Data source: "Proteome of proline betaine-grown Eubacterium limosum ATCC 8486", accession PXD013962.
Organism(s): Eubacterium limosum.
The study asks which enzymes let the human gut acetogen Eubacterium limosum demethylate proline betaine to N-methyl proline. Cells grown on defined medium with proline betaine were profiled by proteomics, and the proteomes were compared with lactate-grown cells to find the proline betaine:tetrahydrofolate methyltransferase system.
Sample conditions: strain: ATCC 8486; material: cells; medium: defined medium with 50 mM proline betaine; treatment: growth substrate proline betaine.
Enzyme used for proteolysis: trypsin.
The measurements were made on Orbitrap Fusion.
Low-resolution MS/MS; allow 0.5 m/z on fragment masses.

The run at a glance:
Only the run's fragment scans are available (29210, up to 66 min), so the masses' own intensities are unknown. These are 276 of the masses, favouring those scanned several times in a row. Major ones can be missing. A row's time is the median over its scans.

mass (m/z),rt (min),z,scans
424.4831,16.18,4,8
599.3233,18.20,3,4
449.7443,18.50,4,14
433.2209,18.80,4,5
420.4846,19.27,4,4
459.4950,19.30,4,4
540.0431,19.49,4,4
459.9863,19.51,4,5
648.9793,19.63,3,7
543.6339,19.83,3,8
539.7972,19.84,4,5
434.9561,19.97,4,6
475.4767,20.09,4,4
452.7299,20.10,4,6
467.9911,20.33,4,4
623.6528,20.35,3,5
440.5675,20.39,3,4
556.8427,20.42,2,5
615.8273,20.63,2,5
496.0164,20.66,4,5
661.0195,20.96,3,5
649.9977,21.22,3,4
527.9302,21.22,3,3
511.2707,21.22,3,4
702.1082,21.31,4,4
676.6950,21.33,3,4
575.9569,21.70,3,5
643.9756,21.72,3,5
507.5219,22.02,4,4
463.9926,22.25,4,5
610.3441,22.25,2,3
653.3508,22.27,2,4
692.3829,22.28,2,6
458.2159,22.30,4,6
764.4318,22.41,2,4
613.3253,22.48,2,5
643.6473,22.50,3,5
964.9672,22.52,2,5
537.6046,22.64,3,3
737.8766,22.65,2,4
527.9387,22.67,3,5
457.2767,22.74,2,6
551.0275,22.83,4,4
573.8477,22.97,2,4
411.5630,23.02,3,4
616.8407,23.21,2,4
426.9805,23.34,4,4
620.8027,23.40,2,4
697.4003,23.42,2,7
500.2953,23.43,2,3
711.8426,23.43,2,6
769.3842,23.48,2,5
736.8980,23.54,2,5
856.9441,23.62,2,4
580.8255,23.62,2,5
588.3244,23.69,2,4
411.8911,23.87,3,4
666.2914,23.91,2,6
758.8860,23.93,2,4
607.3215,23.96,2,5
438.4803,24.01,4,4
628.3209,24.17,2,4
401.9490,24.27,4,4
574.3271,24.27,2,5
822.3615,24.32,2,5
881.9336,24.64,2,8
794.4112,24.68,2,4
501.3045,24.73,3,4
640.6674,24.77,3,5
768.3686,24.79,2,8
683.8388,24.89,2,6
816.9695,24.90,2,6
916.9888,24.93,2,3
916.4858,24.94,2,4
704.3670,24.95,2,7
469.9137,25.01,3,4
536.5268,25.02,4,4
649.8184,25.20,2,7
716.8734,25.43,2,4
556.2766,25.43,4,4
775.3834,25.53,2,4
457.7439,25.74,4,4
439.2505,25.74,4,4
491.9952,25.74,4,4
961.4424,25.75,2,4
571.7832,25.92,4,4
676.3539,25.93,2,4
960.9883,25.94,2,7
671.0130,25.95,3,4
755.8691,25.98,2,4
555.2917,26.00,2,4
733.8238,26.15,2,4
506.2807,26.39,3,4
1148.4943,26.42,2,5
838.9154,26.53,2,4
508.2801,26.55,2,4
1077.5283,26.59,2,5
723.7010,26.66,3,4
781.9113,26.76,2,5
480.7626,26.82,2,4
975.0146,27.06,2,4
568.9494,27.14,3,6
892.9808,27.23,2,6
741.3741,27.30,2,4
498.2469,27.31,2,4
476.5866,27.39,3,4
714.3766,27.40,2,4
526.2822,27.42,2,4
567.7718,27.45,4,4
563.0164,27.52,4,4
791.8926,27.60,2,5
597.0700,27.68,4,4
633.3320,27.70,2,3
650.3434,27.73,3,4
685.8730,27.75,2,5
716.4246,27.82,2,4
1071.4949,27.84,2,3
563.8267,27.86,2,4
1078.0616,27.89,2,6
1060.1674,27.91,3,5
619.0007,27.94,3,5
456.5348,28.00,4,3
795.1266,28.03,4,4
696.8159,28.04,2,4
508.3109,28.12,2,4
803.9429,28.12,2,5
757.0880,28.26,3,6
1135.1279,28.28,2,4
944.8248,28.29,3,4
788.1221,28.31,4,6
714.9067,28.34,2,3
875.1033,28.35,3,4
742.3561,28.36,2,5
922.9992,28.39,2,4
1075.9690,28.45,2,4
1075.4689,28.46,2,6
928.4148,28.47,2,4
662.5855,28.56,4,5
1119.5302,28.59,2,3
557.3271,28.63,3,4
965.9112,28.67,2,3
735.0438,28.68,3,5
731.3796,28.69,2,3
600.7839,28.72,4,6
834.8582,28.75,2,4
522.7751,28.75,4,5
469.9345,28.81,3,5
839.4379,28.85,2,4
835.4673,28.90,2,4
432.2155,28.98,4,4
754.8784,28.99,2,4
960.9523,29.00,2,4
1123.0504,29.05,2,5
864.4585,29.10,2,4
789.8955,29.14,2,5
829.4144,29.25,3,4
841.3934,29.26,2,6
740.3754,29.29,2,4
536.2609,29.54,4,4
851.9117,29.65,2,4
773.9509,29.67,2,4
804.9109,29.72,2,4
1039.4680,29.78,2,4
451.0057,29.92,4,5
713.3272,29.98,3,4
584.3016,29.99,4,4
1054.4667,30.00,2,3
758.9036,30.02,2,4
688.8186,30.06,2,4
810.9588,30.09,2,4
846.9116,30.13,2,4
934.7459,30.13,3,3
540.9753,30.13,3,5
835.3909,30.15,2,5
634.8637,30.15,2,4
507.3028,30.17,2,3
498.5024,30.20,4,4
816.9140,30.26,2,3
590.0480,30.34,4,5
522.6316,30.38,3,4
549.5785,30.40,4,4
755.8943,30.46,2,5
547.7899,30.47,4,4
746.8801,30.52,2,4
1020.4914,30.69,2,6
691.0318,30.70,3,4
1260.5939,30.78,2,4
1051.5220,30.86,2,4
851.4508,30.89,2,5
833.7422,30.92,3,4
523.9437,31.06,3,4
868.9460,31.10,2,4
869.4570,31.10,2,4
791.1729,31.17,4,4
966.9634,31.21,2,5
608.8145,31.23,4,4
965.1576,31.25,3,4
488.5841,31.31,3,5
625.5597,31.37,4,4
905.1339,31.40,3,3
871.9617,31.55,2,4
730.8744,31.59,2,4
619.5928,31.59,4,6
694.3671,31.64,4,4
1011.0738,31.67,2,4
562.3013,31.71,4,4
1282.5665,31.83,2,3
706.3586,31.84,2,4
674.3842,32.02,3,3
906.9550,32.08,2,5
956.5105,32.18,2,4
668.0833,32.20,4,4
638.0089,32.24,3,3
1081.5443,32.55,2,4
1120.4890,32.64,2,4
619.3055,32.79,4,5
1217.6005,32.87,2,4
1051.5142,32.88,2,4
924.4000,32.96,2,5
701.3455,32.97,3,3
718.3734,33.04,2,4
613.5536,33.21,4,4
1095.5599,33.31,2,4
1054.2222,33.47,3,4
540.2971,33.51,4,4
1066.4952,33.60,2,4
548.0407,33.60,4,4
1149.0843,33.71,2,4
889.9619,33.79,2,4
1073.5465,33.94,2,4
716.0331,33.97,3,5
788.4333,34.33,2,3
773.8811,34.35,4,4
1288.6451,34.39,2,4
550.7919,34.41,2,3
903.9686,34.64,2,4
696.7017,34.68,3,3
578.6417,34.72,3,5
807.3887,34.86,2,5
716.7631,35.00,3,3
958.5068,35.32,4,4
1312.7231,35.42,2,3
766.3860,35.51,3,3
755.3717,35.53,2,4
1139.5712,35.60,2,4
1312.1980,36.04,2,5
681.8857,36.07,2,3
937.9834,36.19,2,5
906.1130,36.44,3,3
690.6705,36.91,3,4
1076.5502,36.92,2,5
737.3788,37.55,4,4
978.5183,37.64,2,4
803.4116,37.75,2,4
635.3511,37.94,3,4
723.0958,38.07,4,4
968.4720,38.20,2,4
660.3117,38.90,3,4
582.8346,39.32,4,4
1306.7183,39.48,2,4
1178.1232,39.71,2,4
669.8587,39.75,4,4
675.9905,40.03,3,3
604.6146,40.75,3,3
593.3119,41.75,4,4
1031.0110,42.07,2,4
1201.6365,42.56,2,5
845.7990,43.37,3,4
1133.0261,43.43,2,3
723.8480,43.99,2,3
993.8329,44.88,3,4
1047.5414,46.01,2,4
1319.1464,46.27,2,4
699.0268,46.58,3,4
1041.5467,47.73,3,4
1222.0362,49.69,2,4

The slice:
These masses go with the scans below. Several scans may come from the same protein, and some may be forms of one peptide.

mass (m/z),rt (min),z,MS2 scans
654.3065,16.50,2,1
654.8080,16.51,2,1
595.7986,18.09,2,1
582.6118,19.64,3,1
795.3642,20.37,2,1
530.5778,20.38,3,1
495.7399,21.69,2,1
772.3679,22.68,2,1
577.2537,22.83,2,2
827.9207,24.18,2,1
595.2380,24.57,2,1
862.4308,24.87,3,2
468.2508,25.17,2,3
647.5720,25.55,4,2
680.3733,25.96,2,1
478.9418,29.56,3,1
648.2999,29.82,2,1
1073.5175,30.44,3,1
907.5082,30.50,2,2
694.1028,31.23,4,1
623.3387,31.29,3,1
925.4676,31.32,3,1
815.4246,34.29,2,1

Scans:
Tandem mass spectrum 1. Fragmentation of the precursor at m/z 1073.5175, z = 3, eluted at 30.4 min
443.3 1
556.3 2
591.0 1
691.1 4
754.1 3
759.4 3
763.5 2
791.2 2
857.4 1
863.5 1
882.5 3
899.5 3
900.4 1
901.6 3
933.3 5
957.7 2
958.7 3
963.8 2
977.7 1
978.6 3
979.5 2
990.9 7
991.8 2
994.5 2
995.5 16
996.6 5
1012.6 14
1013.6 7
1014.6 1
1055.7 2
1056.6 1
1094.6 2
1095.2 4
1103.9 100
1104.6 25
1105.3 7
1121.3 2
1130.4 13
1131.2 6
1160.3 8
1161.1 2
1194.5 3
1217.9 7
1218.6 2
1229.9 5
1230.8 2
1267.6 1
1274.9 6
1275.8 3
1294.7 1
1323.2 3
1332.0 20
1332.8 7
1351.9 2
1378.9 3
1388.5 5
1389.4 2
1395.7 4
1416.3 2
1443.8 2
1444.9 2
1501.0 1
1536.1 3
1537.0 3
Peaks accounted for: {"978.6": "y9", "691.1": "y13 2+", "933.3": "y18 2+", "990.9": "y19 2+", "1103.9": "y21 2+", "1160.3": "y22 2+", "1217.9": "y23 2+", "1274.9": "y24 2+", "1332.0": "y25 2+", "1388.5": "y26 2+", "899.5": "b8", "1012.6": "b9", "1094.6": "y21-H2O 2+", "995.5": "b9-NH3", "900.4": "b8 13C", "979.5": "y9 13C", "996.6": "b9-NH3 13C", "1013.6": "b9 13C"}
Plausible peptides:
1. AEELINNDIPEN[Deamidated]GNITVTVSDSKPEGFDAK isolated at M+1 (prob. 65%)
2. AEELINNDIPENGN[Deamidated]ITVTVSDSKPEGFDAK isolated at M+1 (prob. 20%)
Protein: Prepilin-type cleavage/methylation domain-containing protein (B2M23_05860, A0AAC9W1X0)

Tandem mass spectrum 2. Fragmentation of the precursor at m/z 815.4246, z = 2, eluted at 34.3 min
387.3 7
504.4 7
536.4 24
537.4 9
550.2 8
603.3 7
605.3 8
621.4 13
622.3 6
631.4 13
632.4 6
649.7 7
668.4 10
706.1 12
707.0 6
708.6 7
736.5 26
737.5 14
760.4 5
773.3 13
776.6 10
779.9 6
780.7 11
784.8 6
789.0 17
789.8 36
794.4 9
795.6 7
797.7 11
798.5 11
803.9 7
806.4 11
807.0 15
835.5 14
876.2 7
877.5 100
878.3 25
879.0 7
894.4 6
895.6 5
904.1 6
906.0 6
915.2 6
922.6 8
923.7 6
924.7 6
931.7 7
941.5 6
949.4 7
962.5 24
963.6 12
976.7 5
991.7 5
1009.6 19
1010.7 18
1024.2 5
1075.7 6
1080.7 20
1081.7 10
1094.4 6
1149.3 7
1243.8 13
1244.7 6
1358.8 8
Peaks accounted for: {"536.4": "y4", "736.5": "y6", "835.5": "y7", "922.6": "y8", "1009.6": "y9", "1080.7": "y10", "1243.8": "y11", "1358.8": "y12", "387.3": "b4", "550.2": "b5", "621.4": "b6", "894.4": "b9", "631.4": "y5-H2O", "991.7": "y9-H2O", "603.3": "b6-H2O", "877.5": "b9-NH3", "806.4": "prec-H2O 2+", "537.4": "y4 13C", "622.3": "b6 13C", "737.5": "y6 13C", "923.7": "y8 13C", "1081.7": "y10 13C", "1244.7": "y11 13C"}
Plausible peptides:
1. TGLDYASSVSIFIEK (prob. 99%)
Protein: Uncharacterized protein (B2M23_01140, A0AAC9QRK0)

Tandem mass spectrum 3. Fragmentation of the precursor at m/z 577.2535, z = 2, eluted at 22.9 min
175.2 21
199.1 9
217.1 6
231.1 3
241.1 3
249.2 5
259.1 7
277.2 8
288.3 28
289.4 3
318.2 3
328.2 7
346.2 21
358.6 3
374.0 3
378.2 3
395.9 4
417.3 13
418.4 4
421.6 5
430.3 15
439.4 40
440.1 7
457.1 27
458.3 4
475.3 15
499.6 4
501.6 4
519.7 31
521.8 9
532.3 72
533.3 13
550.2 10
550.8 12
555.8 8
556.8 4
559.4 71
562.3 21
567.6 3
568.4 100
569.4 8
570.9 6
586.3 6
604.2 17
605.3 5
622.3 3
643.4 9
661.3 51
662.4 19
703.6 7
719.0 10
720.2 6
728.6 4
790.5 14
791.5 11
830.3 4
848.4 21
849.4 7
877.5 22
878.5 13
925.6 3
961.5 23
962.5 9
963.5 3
Peaks accounted for: {"175.2": "y1", "288.3": "y2", "417.3": "y3", "532.3": "y4", "661.3": "y5", "790.5": "y6", "395.9": "y6 2+", "877.5": "y7", "439.4": "y7 2+", "277.2": "b2", "622.3": "b5", "643.4": "y5-H2O", "259.1": "b2-H2O", "346.2": "b3-H2O", "475.3": "b4-H2O", "604.2": "b5-H2O", "848.4": "b7-H2O", "961.5": "b8-H2O", "249.2": "a2", "568.4": "prec-H2O 2+", "418.4": "y3 13C", "533.3": "y4 13C", "605.3": "b5-H2O 13C", "662.4": "y5 13C", "849.4": "b7-H2O 13C", "878.5": "y7 13C", "962.5": "b8-H2O 13C"}
Plausible peptides:
1. EFSEEDEIR (prob. 99%)
Protein: Bh protein (B2M23_06005, A0AAC9QSU2)

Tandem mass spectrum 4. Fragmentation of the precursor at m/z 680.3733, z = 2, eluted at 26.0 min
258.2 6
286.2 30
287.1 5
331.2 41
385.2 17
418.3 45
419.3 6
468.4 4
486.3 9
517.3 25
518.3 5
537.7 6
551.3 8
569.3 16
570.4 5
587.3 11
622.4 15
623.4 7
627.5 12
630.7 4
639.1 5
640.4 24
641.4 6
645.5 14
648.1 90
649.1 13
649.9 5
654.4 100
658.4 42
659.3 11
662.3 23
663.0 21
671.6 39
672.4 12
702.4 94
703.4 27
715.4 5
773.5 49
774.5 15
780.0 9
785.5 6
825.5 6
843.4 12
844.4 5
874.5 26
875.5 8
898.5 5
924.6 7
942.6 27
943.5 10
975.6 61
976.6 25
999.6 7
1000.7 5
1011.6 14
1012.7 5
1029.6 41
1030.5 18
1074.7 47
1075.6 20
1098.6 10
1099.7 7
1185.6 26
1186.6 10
Peaks accounted for: {"331.2": "y3", "418.3": "y4", "517.3": "y5", "645.5": "y6", "702.4": "y7", "773.5": "y8", "874.5": "y9", "975.6": "y10", "1074.7": "y11", "286.2": "b2", "385.2": "b3", "486.3": "b4", "587.3": "b5", "658.4": "b6", "715.4": "b7", "843.4": "b8", "942.6": "b9", "1029.6": "b10", "1185.6": "b12", "627.5": "y6-H2O", "468.4": "b4-H2O", "569.3": "b5-H2O", "640.4": "b6-H2O", "825.5": "b8-H2O", "924.6": "b9-H2O", "1011.6": "b10-H2O", "258.2": "a2", "671.6": "prec-H2O 2+", "419.3": "y4 13C", "518.3": "y5 13C", "659.3": "b6 13C", "703.4": "y7 13C", "774.5": "y8 13C", "844.4": "b8 13C", "875.5": "y9 13C", "943.5": "b9 13C", "976.6": "y10 13C", "1012.7": "b10-H2O 13C", "1030.5": "b10 13C", "1075.6": "y11 13C", "1186.6": "b12 13C"}
Plausible peptides:
1. VWVTTAGQVSGVR (prob. 99%)
Protein: Prepilin-type cleavage/methylation domain-containing protein (B2M23_05860, A0AAC9W1X0)

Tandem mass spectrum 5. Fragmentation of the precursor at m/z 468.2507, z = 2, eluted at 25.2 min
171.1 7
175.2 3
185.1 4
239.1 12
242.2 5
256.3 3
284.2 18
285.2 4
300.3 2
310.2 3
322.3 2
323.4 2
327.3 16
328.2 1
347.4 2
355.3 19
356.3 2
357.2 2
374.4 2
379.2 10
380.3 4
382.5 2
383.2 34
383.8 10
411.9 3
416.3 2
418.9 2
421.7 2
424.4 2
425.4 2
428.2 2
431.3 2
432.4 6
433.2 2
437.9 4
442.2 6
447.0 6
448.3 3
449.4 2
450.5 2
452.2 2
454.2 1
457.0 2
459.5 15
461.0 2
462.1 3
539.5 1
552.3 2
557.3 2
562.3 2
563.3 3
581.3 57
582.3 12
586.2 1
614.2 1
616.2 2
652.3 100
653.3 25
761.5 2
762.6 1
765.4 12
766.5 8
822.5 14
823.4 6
Peaks accounted for: {"175.2": "y1", "322.3": "y2", "379.2": "y3", "581.3": "y5", "652.3": "y6", "765.4": "y7", "383.2": "y7 2+", "822.5": "y8", "411.9": "y8 2+", "171.1": "b2", "284.2": "b3", "355.3": "b4", "557.3": "b6", "448.3": "y4-H2O", "563.3": "y5-H2O", "256.3": "a3", "442.2": "a5", "459.5": "prec-H2O 2+", "356.3": "b4 13C", "380.3": "y3 13C", "582.3": "y5 13C", "653.3": "y6 13C", "823.4": "y8 13C"}
Plausible peptides:
1. LGIADSGFR (prob. 99%)
Protein: Histidine triad nucleotide-binding protein (B2M23_12250, A0AAC9QVG4)

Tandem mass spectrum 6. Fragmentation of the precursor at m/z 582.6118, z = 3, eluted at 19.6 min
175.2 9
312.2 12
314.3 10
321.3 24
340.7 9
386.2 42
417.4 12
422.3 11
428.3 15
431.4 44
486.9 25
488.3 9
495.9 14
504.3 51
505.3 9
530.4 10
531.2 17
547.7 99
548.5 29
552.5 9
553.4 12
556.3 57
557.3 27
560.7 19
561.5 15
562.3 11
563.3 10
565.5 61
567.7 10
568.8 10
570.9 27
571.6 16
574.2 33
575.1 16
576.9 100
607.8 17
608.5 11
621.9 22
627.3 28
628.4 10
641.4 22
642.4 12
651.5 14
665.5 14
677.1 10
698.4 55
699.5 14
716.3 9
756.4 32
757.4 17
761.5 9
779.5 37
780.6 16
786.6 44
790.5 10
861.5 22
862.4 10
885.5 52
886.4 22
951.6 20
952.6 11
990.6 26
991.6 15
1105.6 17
Peaks accounted for: {"175.2": "y1", "417.4": "y3", "504.3": "y4", "641.4": "y5", "321.3": "y5 2+", "698.4": "y6", "861.5": "y7", "431.4": "y7 2+", "990.6": "y8", "495.9": "y8 2+", "428.3": "b4", "556.3": "b5", "627.3": "b6", "314.3": "b6 2+", "756.4": "b7", "885.5": "b8", "1105.6": "b10", "553.4": "b10 2+", "621.9": "b11 2+", "665.5": "b12 2+", "786.6": "b14 2+", "576.9": "prec-H2O 3+", "505.3": "y4 13C", "557.3": "b5 13C", "628.4": "b6 13C", "642.4": "y5 13C", "699.5": "y6 13C", "757.4": "b7 13C", "862.4": "y7 13C", "886.4": "b8 13C", "991.6": "y8 13C"}
Plausible peptides:
1. RAAEQAEEYGHSLER (prob. 99%)
Protein: Endoribonuclease YbeY (ybeY, A0AAC9W4X2)

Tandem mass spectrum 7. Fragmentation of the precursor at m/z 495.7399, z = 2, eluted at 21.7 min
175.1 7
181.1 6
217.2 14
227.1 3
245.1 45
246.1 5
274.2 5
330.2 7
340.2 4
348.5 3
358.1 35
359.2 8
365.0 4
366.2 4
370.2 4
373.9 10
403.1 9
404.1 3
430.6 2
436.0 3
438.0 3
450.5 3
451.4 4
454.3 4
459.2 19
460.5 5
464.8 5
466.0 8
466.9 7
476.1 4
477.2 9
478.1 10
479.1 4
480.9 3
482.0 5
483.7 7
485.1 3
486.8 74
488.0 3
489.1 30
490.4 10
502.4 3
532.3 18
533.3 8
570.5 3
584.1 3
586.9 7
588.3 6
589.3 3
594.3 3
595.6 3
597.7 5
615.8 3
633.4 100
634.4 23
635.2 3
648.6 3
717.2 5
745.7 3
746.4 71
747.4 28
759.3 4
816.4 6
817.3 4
Peaks accounted for: {"175.1": "y1", "274.2": "y2", "403.1": "y3", "532.3": "y4", "633.4": "y5", "746.4": "y6", "373.9": "y6 2+", "245.1": "b2", "358.1": "b3", "459.2": "b4", "588.3": "b5", "816.4": "b7", "227.1": "b2-H2O", "340.2": "b3-H2O", "217.2": "a2", "330.2": "a3", "486.8": "prec-H2O 2+", "359.2": "b3 13C", "404.1": "y3 13C", "533.3": "y4 13C", "589.3": "b5 13C", "634.4": "y5 13C", "747.4": "y6 13C", "817.3": "b7 13C"}
Plausible peptides:
1. DEITEEVR (prob. 99%)
Protein: Uroporphyrinogen decarboxylase family protein (PTZ04_01620, A0ABT5UJ66)

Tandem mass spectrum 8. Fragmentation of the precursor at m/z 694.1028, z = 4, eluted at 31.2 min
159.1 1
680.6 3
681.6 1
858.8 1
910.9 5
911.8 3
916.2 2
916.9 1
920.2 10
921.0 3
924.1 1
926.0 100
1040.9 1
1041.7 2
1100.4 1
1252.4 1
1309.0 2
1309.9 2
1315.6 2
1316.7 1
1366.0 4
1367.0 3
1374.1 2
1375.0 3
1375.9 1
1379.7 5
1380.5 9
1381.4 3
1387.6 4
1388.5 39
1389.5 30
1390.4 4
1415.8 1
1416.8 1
Peaks accounted for: no assignments
Plausible peptides: no confident match

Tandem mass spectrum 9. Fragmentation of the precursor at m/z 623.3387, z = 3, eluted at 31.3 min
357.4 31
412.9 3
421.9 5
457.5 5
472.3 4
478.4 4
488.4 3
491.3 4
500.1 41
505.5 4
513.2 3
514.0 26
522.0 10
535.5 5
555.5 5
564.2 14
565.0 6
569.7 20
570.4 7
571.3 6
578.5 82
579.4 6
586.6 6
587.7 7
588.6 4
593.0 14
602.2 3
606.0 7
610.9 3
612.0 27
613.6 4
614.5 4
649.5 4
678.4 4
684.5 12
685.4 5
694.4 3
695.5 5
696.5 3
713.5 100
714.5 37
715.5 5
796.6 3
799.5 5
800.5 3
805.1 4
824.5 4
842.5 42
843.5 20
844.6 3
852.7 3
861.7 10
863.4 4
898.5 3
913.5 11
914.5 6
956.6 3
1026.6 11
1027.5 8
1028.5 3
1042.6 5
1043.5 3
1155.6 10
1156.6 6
Peaks accounted for: {"488.4": "y4", "713.5": "y6", "357.4": "y6 2+", "842.5": "y7", "478.4": "y8 2+", "535.5": "y9 2+", "593.0": "y10 2+", "649.5": "y11 2+", "684.5": "b6", "799.5": "b7", "913.5": "b8", "457.5": "b8 2+", "1026.6": "b9", "514.0": "b9 2+", "1155.6": "b10", "578.5": "b10 2+", "805.1": "b14 2+", "861.7": "b15 2+", "824.5": "y7-H2O", "569.7": "b10-H2O 2+ or b10-NH3 2+", "685.4": "b6 13C", "714.5": "y6 13C", "800.5": "b7 13C", "843.5": "y7 13C", "914.5": "b8 13C", "1027.5": "b9 13C", "1156.6": "b10 13C"}
Plausible peptides:
1. AKEELLDNIEPQDLLK (prob. 99%)
Protein: ATP-dependent Clp protease ATP-binding subunit ClpX (clpX, A0AAC9QTQ1)

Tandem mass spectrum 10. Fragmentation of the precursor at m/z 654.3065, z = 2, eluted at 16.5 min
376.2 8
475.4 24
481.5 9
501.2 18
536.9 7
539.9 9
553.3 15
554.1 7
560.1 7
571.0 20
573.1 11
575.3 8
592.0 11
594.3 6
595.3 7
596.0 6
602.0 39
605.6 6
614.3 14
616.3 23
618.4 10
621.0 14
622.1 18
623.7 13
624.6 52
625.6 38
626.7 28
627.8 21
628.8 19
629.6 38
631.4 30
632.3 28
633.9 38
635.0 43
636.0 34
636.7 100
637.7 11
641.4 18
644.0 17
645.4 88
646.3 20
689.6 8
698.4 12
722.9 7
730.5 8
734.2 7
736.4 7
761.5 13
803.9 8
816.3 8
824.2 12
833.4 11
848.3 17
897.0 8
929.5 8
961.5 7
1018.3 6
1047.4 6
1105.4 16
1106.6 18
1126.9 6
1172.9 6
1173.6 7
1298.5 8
Peaks accounted for: {"376.2": "y3", "475.4": "y4", "961.5": "y9", "481.5": "y9 2+", "1018.3": "y10", "1105.4": "y11", "553.3": "y11 2+", "734.2": "b8", "833.4": "b9", "1047.4": "b11", "816.3": "b9-NH3", "645.4": "prec-H2O 2+"}
Plausible peptides:
1. TTSGNSADVVDNK (prob. 99%)
Protein: Prepilin-type cleavage/methylation domain-containing protein (B2M23_05860, A0AAC9W1X0)

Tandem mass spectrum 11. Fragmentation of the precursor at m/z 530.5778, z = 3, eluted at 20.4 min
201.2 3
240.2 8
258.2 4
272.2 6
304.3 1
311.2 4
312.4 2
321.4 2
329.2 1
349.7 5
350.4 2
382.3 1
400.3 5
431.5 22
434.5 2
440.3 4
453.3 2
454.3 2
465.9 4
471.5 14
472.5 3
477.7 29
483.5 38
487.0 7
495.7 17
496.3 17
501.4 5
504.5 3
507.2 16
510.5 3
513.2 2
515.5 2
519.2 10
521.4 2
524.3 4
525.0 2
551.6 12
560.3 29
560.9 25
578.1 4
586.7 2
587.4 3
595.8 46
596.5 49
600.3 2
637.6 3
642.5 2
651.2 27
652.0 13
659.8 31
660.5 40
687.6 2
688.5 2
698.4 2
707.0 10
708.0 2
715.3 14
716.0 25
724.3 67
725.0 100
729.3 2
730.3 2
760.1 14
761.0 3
Against scan 6, this peptide measures about 156.10 Da lighter. Shared peaks include scan 6's y7 2+ and y8 2+. Shifted by that mass: scan 6's b4 to 272.2 (b3 here), b8 to 729.3 (b7 here).
Peaks accounted for: {"431.5": "y7 2+", "495.7": "y8 2+", "560.3": "y9 2+", "595.8": "y10 2+", "659.8": "y11 2+", "724.3": "y12 2+", "483.5": "y12 3+", "760.1": "y13 2+", "507.2": "y13 3+", "272.2": "b3", "729.3": "b7", "715.3": "y12-H2O 2+"}
Plausible peptides:
1. AAEQAEEYGHSLER (prob. 99%)
Protein: Endoribonuclease YbeY (ybeY, A0AAC9W4X2)

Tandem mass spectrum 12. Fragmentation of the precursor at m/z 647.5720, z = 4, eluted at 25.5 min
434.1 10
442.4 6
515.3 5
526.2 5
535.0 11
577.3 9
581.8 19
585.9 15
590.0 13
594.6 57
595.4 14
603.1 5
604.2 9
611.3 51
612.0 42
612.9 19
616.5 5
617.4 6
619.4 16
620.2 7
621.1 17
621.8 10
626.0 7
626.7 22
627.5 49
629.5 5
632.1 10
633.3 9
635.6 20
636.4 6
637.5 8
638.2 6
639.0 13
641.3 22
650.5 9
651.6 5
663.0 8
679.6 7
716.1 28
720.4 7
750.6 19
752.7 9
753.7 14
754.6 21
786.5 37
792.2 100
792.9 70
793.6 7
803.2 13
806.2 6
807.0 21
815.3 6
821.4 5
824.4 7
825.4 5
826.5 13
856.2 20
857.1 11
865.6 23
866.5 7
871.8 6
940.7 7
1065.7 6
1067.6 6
Peaks accounted for: no assignments
Plausible peptides: not identified

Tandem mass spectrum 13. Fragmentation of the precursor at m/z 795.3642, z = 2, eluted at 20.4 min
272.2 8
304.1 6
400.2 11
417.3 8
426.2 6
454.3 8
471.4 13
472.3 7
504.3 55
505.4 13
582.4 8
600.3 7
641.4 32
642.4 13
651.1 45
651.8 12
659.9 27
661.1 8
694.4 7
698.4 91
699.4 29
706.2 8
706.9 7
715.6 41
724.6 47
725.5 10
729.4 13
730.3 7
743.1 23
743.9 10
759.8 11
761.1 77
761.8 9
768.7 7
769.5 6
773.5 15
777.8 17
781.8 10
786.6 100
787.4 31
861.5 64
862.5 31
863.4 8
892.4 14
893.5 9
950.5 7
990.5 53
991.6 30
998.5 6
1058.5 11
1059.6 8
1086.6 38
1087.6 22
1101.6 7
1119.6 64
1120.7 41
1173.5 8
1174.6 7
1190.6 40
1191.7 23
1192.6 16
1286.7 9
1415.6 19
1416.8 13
Same neutral mass as scan 11, in a different charge state and at about the same time. Shared peaks include scan 11's b3, b7, y11 2+, y12 2+ and y13 2+.
Peaks accounted for: {"304.1": "y2", "417.3": "y3", "504.3": "y4", "641.4": "y5", "698.4": "y6", "861.5": "y7", "990.5": "y8", "1119.6": "y9", "1190.6": "y10", "659.9": "y11 2+", "724.6": "y12 2+", "759.8": "y13 2+", "272.2": "b3", "400.2": "b4", "471.4": "b5", "600.3": "b6", "729.4": "b7", "892.4": "b8", "1086.6": "b10", "1286.7": "b12", "1415.6": "b13", "1101.6": "y9-H2O", "454.3": "b5-NH3", "582.4": "b6-H2O", "1058.5": "a10", "786.6": "prec-H2O 2+", "505.4": "y4 13C", "642.4": "y5 13C", "699.4": "y6 13C", "730.3": "b7 13C", "862.5": "y7 13C", "893.5": "b8 13C", "991.6": "y8 13C", "1087.6": "b10 13C", "1120.7": "y9 13C", "1191.7": "y10 13C", "1416.8": "b13 13C"}
Plausible peptides:
1. AAEQAEEYGHSLER (prob. 99%)
Protein: Endoribonuclease YbeY (ybeY, A0AAC9W4X2)

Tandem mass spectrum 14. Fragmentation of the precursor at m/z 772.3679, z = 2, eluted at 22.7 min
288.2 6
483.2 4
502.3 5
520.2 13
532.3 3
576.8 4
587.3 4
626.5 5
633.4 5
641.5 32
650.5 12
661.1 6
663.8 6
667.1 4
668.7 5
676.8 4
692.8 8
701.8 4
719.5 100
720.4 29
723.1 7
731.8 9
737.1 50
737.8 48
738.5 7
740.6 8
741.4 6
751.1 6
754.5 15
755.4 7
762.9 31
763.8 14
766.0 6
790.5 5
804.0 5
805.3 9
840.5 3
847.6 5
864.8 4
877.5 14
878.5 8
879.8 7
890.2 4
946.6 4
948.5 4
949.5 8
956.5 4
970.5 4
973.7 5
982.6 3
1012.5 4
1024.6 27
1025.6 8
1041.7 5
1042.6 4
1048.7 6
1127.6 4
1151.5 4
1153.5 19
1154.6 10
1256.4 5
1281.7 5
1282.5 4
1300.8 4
Compared with scan 3, the neutral mass is about 390.23 Da heavier. Recurring here: scan 3's y2, y4, y6 and y7. Shifted by that mass: scan 3's b5 to 1012.5 (b8 here).
Peaks accounted for: {"288.2": "y2", "532.3": "y4", "790.5": "y6", "877.5": "y7", "1024.6": "y8", "1153.5": "y9", "1281.7": "y10", "641.5": "y10 2+", "723.1": "y11 2+", "520.2": "b4", "754.5": "b6", "1012.5": "b8", "1127.6": "b9", "502.3": "b4-H2O", "650.5": "b5-NH3", "762.9": "prec-H2O 2+", "755.4": "b6 13C", "878.5": "y7 13C", "1025.6": "y8 13C", "1154.6": "y9 13C", "1282.5": "y10 13C"}
Plausible peptides:
1. VYKEFSEEDEIR (prob. 99%)
Protein: Bh protein (B2M23_06005, A0AAC9QSU2)

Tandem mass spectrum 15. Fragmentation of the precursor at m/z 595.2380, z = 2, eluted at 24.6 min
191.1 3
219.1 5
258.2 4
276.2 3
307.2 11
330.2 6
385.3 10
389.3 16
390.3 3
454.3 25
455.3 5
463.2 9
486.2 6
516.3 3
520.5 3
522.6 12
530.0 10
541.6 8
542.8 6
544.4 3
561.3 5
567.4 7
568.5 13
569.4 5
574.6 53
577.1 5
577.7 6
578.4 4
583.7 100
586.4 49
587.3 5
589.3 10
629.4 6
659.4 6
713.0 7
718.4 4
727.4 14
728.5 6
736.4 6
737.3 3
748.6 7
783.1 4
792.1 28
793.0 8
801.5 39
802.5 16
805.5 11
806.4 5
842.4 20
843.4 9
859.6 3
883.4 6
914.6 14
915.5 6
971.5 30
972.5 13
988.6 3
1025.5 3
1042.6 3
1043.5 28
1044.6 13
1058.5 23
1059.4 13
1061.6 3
Peaks accounted for: {"307.2": "y2", "454.3": "y3", "567.4": "y4", "727.4": "y5", "842.4": "y6", "971.5": "y7", "486.2": "y7 2+", "1058.5": "y8", "530.0": "y8 2+", "219.1": "b2", "463.2": "b4", "736.4": "b6", "883.4": "b7", "1043.5": "b8", "330.2": "b3-H2O", "718.4": "b6-H2O", "1025.5": "b8-H2O", "191.1": "a2", "586.4": "prec-H2O 2+", "455.3": "y3 13C", "728.5": "y5 13C", "737.3": "b6 13C", "843.4": "y6 13C", "972.5": "y7 13C", "1044.6": "b8 13C", "1059.4": "y8 13C"}
Plausible peptides:
1. MSEDC[Carbamidomethyl]IFC[Carbamidomethyl]K (prob. 99%)
Protein: Histidine triad nucleotide-binding protein (B2M23_12250, A0AAC9QVG4)

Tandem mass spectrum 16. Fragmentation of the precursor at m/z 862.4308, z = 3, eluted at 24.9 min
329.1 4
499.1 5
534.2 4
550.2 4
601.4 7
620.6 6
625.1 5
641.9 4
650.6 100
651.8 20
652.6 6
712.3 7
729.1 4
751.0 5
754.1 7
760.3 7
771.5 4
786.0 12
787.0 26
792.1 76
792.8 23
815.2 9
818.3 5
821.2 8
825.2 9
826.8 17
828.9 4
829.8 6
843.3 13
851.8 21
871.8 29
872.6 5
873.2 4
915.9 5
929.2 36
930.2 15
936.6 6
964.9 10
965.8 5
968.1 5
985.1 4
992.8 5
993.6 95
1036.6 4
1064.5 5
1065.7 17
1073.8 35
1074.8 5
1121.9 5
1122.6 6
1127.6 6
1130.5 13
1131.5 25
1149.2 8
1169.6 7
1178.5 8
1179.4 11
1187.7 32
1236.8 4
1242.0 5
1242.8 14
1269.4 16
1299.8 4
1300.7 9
Peaks accounted for: {"1065.7": "y9", "1299.8": "y11", "650.6": "y11 2+", "843.3": "y15 2+", "871.8": "y16 2+", "929.2": "y17 2+", "964.9": "y18 2+", "1130.5": "y21 2+", "792.1": "y22 3+", "1236.8": "y23 2+", "601.4": "b5", "1149.2": "b21 2+", "712.3": "b7-NH3"}
Plausible peptides:
1. LVNNC[Carbamidomethyl]GADGGQTVPHLHYHLLGGR (prob. 99%)
Protein: Histidine triad nucleotide-binding protein (B2M23_12250, A0AAC9QVG4)

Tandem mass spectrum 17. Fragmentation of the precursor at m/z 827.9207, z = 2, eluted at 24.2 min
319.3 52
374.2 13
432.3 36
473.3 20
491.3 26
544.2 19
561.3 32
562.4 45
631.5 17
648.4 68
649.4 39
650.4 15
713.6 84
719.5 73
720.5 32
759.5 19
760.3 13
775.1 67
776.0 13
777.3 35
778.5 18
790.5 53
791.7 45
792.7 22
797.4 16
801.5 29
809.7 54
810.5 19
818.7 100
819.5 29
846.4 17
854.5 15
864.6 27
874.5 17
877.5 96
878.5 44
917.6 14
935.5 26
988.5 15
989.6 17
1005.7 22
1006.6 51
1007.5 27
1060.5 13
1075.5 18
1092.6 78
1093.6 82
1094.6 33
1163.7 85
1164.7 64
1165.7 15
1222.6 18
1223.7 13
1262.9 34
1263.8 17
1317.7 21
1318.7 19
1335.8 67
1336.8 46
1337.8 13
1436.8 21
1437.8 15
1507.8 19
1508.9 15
Peaks accounted for: {"319.3": "y3", "432.3": "y4", "561.3": "y5", "648.4": "y6", "719.5": "y7", "790.5": "y8", "877.5": "y9", "1005.7": "y10", "1092.6": "y11", "1163.7": "y12", "1262.9": "y13", "713.6": "y14 2+", "491.3": "b4", "562.4": "b5", "777.3": "b7", "864.6": "b8", "935.5": "b9", "1006.6": "b10", "1093.6": "b11", "1222.6": "b12", "1335.8": "b13", "1436.8": "b14", "1507.8": "b15", "374.2": "b3-H2O", "473.3": "b4-H2O", "759.5": "b7-H2O", "917.6": "b9-H2O", "989.6": "b10-NH3", "1317.7": "b13-H2O", "988.5": "b10-H2O or y10-NH3", "1075.5": "b11-H2O or y11-NH3", "818.7": "prec-H2O 2+", "720.5": "y7 13C", "778.5": "b7 13C", "878.5": "y9 13C", "1007.5": "b10 13C", "1094.6": "b11 13C", "1164.7": "y12 13C", "1223.7": "b12 13C", "1263.8": "y13 13C", "1318.7": "b13-H2O 13C", "1336.8": "b13 13C", "1437.8": "b14 13C", "1508.9": "b15 13C"}
Plausible peptides:
1. EVYVASQSAASEITAK isolated at M+1 (prob. 99%)
Protein: Prepilin-type cleavage/methylation domain-containing protein (B2M23_05860, A0AAC9W1X0)

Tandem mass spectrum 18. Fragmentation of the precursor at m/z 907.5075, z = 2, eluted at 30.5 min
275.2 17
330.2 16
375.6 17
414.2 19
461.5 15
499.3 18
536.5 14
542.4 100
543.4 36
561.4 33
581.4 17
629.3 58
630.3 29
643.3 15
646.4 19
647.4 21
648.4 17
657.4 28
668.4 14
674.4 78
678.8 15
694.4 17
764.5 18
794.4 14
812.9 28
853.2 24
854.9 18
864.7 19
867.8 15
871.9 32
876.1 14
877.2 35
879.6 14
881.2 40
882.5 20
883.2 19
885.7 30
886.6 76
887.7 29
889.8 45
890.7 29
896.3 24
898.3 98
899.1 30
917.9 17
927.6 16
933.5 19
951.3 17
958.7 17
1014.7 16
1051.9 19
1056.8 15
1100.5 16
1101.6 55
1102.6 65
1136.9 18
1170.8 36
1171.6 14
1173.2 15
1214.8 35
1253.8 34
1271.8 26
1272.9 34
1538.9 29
Peaks accounted for: no assignments
Plausible peptides: no confident match

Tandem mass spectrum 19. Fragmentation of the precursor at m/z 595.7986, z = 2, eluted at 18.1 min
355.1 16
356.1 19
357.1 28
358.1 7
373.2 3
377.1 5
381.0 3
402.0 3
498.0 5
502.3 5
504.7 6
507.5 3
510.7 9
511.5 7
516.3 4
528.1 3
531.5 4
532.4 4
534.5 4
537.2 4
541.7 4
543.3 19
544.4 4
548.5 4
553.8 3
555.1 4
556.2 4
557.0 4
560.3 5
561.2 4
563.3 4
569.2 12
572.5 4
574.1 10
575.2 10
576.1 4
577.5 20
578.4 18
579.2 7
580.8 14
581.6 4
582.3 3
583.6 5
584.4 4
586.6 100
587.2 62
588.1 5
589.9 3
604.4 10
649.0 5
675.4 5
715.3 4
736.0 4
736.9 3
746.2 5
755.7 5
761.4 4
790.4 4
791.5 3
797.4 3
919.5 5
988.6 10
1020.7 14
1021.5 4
Peaks accounted for: {"604.4": "y6", "675.4": "y7", "790.4": "y8", "919.5": "y9", "1020.7": "y10", "510.7": "y10 2+", "516.3": "b5", "373.2": "a4", "586.6": "prec-H2O 2+", "1021.5": "y10 13C"}
Plausible peptides:
1. VATEDAGAVETK (prob. 99%)
Protein: Prepilin-type cleavage/methylation domain-containing protein (B2M23_05860, A0AAC9W1X0)

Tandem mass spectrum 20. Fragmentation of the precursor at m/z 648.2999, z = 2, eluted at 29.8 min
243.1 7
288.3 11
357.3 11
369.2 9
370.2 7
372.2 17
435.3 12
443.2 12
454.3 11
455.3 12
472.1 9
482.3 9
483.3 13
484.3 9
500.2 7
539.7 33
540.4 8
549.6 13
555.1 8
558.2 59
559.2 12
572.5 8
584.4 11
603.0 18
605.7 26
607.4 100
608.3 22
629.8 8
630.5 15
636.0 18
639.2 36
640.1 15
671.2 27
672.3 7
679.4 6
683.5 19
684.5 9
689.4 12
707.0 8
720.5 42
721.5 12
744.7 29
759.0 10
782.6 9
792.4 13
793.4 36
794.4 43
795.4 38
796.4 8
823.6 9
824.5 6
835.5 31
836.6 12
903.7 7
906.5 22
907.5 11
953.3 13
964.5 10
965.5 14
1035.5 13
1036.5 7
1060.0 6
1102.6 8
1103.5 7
Peaks accounted for: {"288.3": "y2", "435.3": "y3", "607.4": "y5", "720.5": "y6", "835.5": "y7", "906.5": "y8", "1035.5": "y9", "689.4": "b6", "243.1": "b2-H2O", "372.2": "b3-H2O", "443.2": "b4-H2O", "558.2": "b5-H2O", "671.2": "b6-H2O", "639.2": "prec-H2O 2+", "559.2": "b5-H2O 13C", "608.3": "y5 13C", "672.3": "b6-H2O 13C", "721.5": "y6 13C", "836.6": "y7 13C", "907.5": "y8 13C", "1036.5": "y9 13C"}
Plausible peptides:
1. EMEADLN[Deamidated]GFLR (prob. 98%)
Protein: Bh protein (B2M23_06005, A0AAC9QSU2)

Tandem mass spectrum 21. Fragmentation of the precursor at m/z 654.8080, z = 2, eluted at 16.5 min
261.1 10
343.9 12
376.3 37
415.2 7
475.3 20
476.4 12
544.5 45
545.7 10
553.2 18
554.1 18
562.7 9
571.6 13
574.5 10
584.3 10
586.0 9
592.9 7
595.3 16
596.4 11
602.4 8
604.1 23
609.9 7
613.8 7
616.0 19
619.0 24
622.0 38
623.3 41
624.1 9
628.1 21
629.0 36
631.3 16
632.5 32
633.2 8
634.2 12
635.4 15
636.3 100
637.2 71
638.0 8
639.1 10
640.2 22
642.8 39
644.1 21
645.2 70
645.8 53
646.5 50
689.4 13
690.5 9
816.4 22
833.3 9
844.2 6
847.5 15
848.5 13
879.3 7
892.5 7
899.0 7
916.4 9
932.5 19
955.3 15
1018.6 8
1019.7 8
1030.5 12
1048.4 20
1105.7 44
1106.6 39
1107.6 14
Peaks accounted for: {"261.1": "y2", "376.3": "y3", "475.3": "y4", "689.4": "y6", "847.5": "y8", "1018.6": "y10", "1105.7": "y11", "604.1": "y12 2+", "833.3": "b9", "932.5": "b10", "602.4": "b7-NH3", "816.4": "b9-NH3", "1030.5": "b11-NH3", "645.2": "prec-H2O 2+"}
Plausible peptides:
1. TTSGNSADVVDNK isolated at M+1 (prob. 99%)
Protein: Prepilin-type cleavage/methylation domain-containing protein (B2M23_05860, A0AAC9W1X0)

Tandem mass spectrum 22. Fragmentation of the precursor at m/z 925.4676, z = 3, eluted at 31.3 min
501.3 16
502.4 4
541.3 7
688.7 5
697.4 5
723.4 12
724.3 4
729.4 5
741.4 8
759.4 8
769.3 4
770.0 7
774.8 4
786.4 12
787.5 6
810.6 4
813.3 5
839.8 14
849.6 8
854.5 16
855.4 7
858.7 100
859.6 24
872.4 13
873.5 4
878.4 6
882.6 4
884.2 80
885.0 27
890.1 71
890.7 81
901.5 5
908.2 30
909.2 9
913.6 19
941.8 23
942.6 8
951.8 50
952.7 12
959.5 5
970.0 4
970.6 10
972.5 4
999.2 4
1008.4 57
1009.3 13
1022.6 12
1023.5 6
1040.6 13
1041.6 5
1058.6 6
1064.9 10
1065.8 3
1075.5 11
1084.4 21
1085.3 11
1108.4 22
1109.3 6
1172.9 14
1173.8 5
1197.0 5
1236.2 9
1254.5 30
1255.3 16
Peaks accounted for: {"697.4": "y6", "810.6": "y7", "858.7": "y16 2+", "908.2": "y17 2+", "951.8": "y18 2+", "1008.4": "y19 2+", "1064.9": "y20 2+", "1108.4": "y21 2+", "1172.9": "y22 2+", "1254.5": "y23 2+", "759.4": "b6", "872.4": "b7", "959.5": "b8", "1058.6": "b9", "541.3": "b4-H2O", "741.4": "b6-H2O", "854.5": "b7-H2O", "1040.6": "b9-H2O", "855.4": "b7-H2O 13C", "873.5": "b7 13C", "1041.6": "b9-H2O 13C"}
Plausible peptides:
1. EHYESILSVPAGDDIISHIHTVANR isolated at M+1 (prob. 95%)
2. EHYESILSVPAGDDIISHIHTVAN[Deamidated]R (prob. 5%)
Deamidation and a 13C precursor both add about 1 Da.
Protein: Histidine triad nucleotide-binding protein (B2M23_12250, A0AAC9QVG4)

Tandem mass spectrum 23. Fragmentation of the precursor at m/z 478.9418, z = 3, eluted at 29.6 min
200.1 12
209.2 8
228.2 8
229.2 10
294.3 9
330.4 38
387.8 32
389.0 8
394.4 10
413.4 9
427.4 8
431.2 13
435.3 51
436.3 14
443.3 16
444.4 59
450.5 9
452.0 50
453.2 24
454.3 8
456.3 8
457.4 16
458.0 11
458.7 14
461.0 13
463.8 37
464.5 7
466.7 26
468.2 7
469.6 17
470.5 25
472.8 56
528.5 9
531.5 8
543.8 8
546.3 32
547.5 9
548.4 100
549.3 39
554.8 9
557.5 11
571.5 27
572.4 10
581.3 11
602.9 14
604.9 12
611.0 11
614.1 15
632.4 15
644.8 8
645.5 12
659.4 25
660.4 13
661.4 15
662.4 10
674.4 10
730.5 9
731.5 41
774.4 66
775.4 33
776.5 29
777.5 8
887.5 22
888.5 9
Peaks accounted for: {"294.3": "y2", "431.2": "y3", "546.3": "y4", "659.4": "y5", "330.4": "y5 2+", "774.4": "y6", "387.8": "y6 2+", "887.5": "y7", "444.4": "y7 2+", "557.5": "y9 2+", "614.1": "y10 2+", "209.2": "b2", "435.3": "b4", "548.4": "b5", "661.4": "b6", "571.5": "b10 2+", "644.8": "b11 2+", "436.3": "b4 13C", "547.5": "y4 13C", "549.3": "b5 13C", "660.4": "y5 13C", "775.4": "y6 13C", "888.5": "y7 13C"}
Plausible peptides:
1. HALIILDIDHFK (prob. 99%)
Protein: Sensor domain-containing diguanylate cyclase (PTZ04_14805, A0ABT5URE2)

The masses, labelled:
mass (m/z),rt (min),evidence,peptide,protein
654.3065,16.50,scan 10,TTSGNSADVVDNK,Prepilin-type cleavage/methylation domain-containing protein (A0AAC9W1X0)
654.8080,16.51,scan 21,TTSGNSADVVDNK isolated at M+1,Prepilin-type cleavage/methylation domain-containing protein (A0AAC9W1X0)
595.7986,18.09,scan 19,VATEDAGAVETK,Prepilin-type cleavage/methylation domain-containing protein (A0AAC9W1X0)
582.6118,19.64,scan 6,RAAEQAEEYGHSLER,ybeY
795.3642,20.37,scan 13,AAEQAEEYGHSLER,ybeY
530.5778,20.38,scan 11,AAEQAEEYGHSLER,ybeY
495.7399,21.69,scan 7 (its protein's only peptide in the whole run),DEITEEVR,Uroporphyrinogen decarboxylase family protein (A0ABT5UJ66) (rests on one peptide)
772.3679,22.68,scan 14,VYKEFSEEDEIR,Bh protein (A0AAC9QSU2)
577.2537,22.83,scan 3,EFSEEDEIR,Bh protein (A0AAC9QSU2)
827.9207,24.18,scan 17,EVYVASQSAASEITAK isolated at M+1,Prepilin-type cleavage/methylation domain-containing protein (A0AAC9W1X0)
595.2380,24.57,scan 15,MSEDC[Carbamidomethyl]IFC[Carbamidomethyl]K,Histidine triad nucleotide-binding protein (A0AAC9QVG4)
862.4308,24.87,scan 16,LVNNC[Carbamidomethyl]GADGGQTVPHLHYHLLGGR,Histidine triad nucleotide-binding protein (A0AAC9QVG4)
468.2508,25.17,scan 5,LGIADSGFR,Histidine triad nucleotide-binding protein (A0AAC9QVG4)
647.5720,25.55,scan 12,unassigned,-
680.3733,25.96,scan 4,VWVTTAGQVSGVR,Prepilin-type cleavage/methylation domain-containing protein (A0AAC9W1X0)
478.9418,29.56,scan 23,HALIILDIDHFK,Sensor domain-containing diguanylate cyclase (A0ABT5URE2)
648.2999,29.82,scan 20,EMEADLN[Deamidated]GFLR,Bh protein (A0AAC9QSU2)
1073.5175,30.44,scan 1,AEELINNDIPEN[Deamidated]GNITVTVSDSKPEGFDAK isolated at M+1 (uncertain),Prepilin-type cleavage/methylation domain-containing protein (A0AAC9W1X0)
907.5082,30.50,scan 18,unassigned,-
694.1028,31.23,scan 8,unassigned,-
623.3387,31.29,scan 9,AKEELLDNIEPQDLLK,clpX
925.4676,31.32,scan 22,EHYESILSVPAGDDIISHIHTVANR isolated at M+1,Histidine triad nucleotide-binding protein (A0AAC9QVG4)
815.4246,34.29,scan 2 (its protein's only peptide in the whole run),TGLDYASSVSIFIEK,Uncharacterized protein (A0AAC9QRK0) (rests on one peptide)

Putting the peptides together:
- Scans 1, 4, 10, 17, 19 and 21: 5 peptides of Prepilin-type cleavage/methylation domain-containing protein (B2M23_05860, A0AAC9W1X0). These scans cover residues 56-71, 77-118, 127-139 and 154-166 of its 166 residues.
- Scans 3, 14 and 20: 3 peptides of Bh protein (B2M23_06005, A0AAC9QSU2). These scans cover residues 72-82 and 95-106 of its 106 residues.
- Scans 5, 15, 16 and 22: 4 peptides of Histidine triad nucleotide-binding protein (B2M23_12250, A0AAC9QVG4). These scans cover residues 1-9, 46-70 and 75-107 of its 114 residues.
- Scans 6, 11 and 13: 2 peptides of Endoribonuclease YbeY (ybeY, A0AAC9W4X2). These scans cover residues 104-118 of its 156 residues.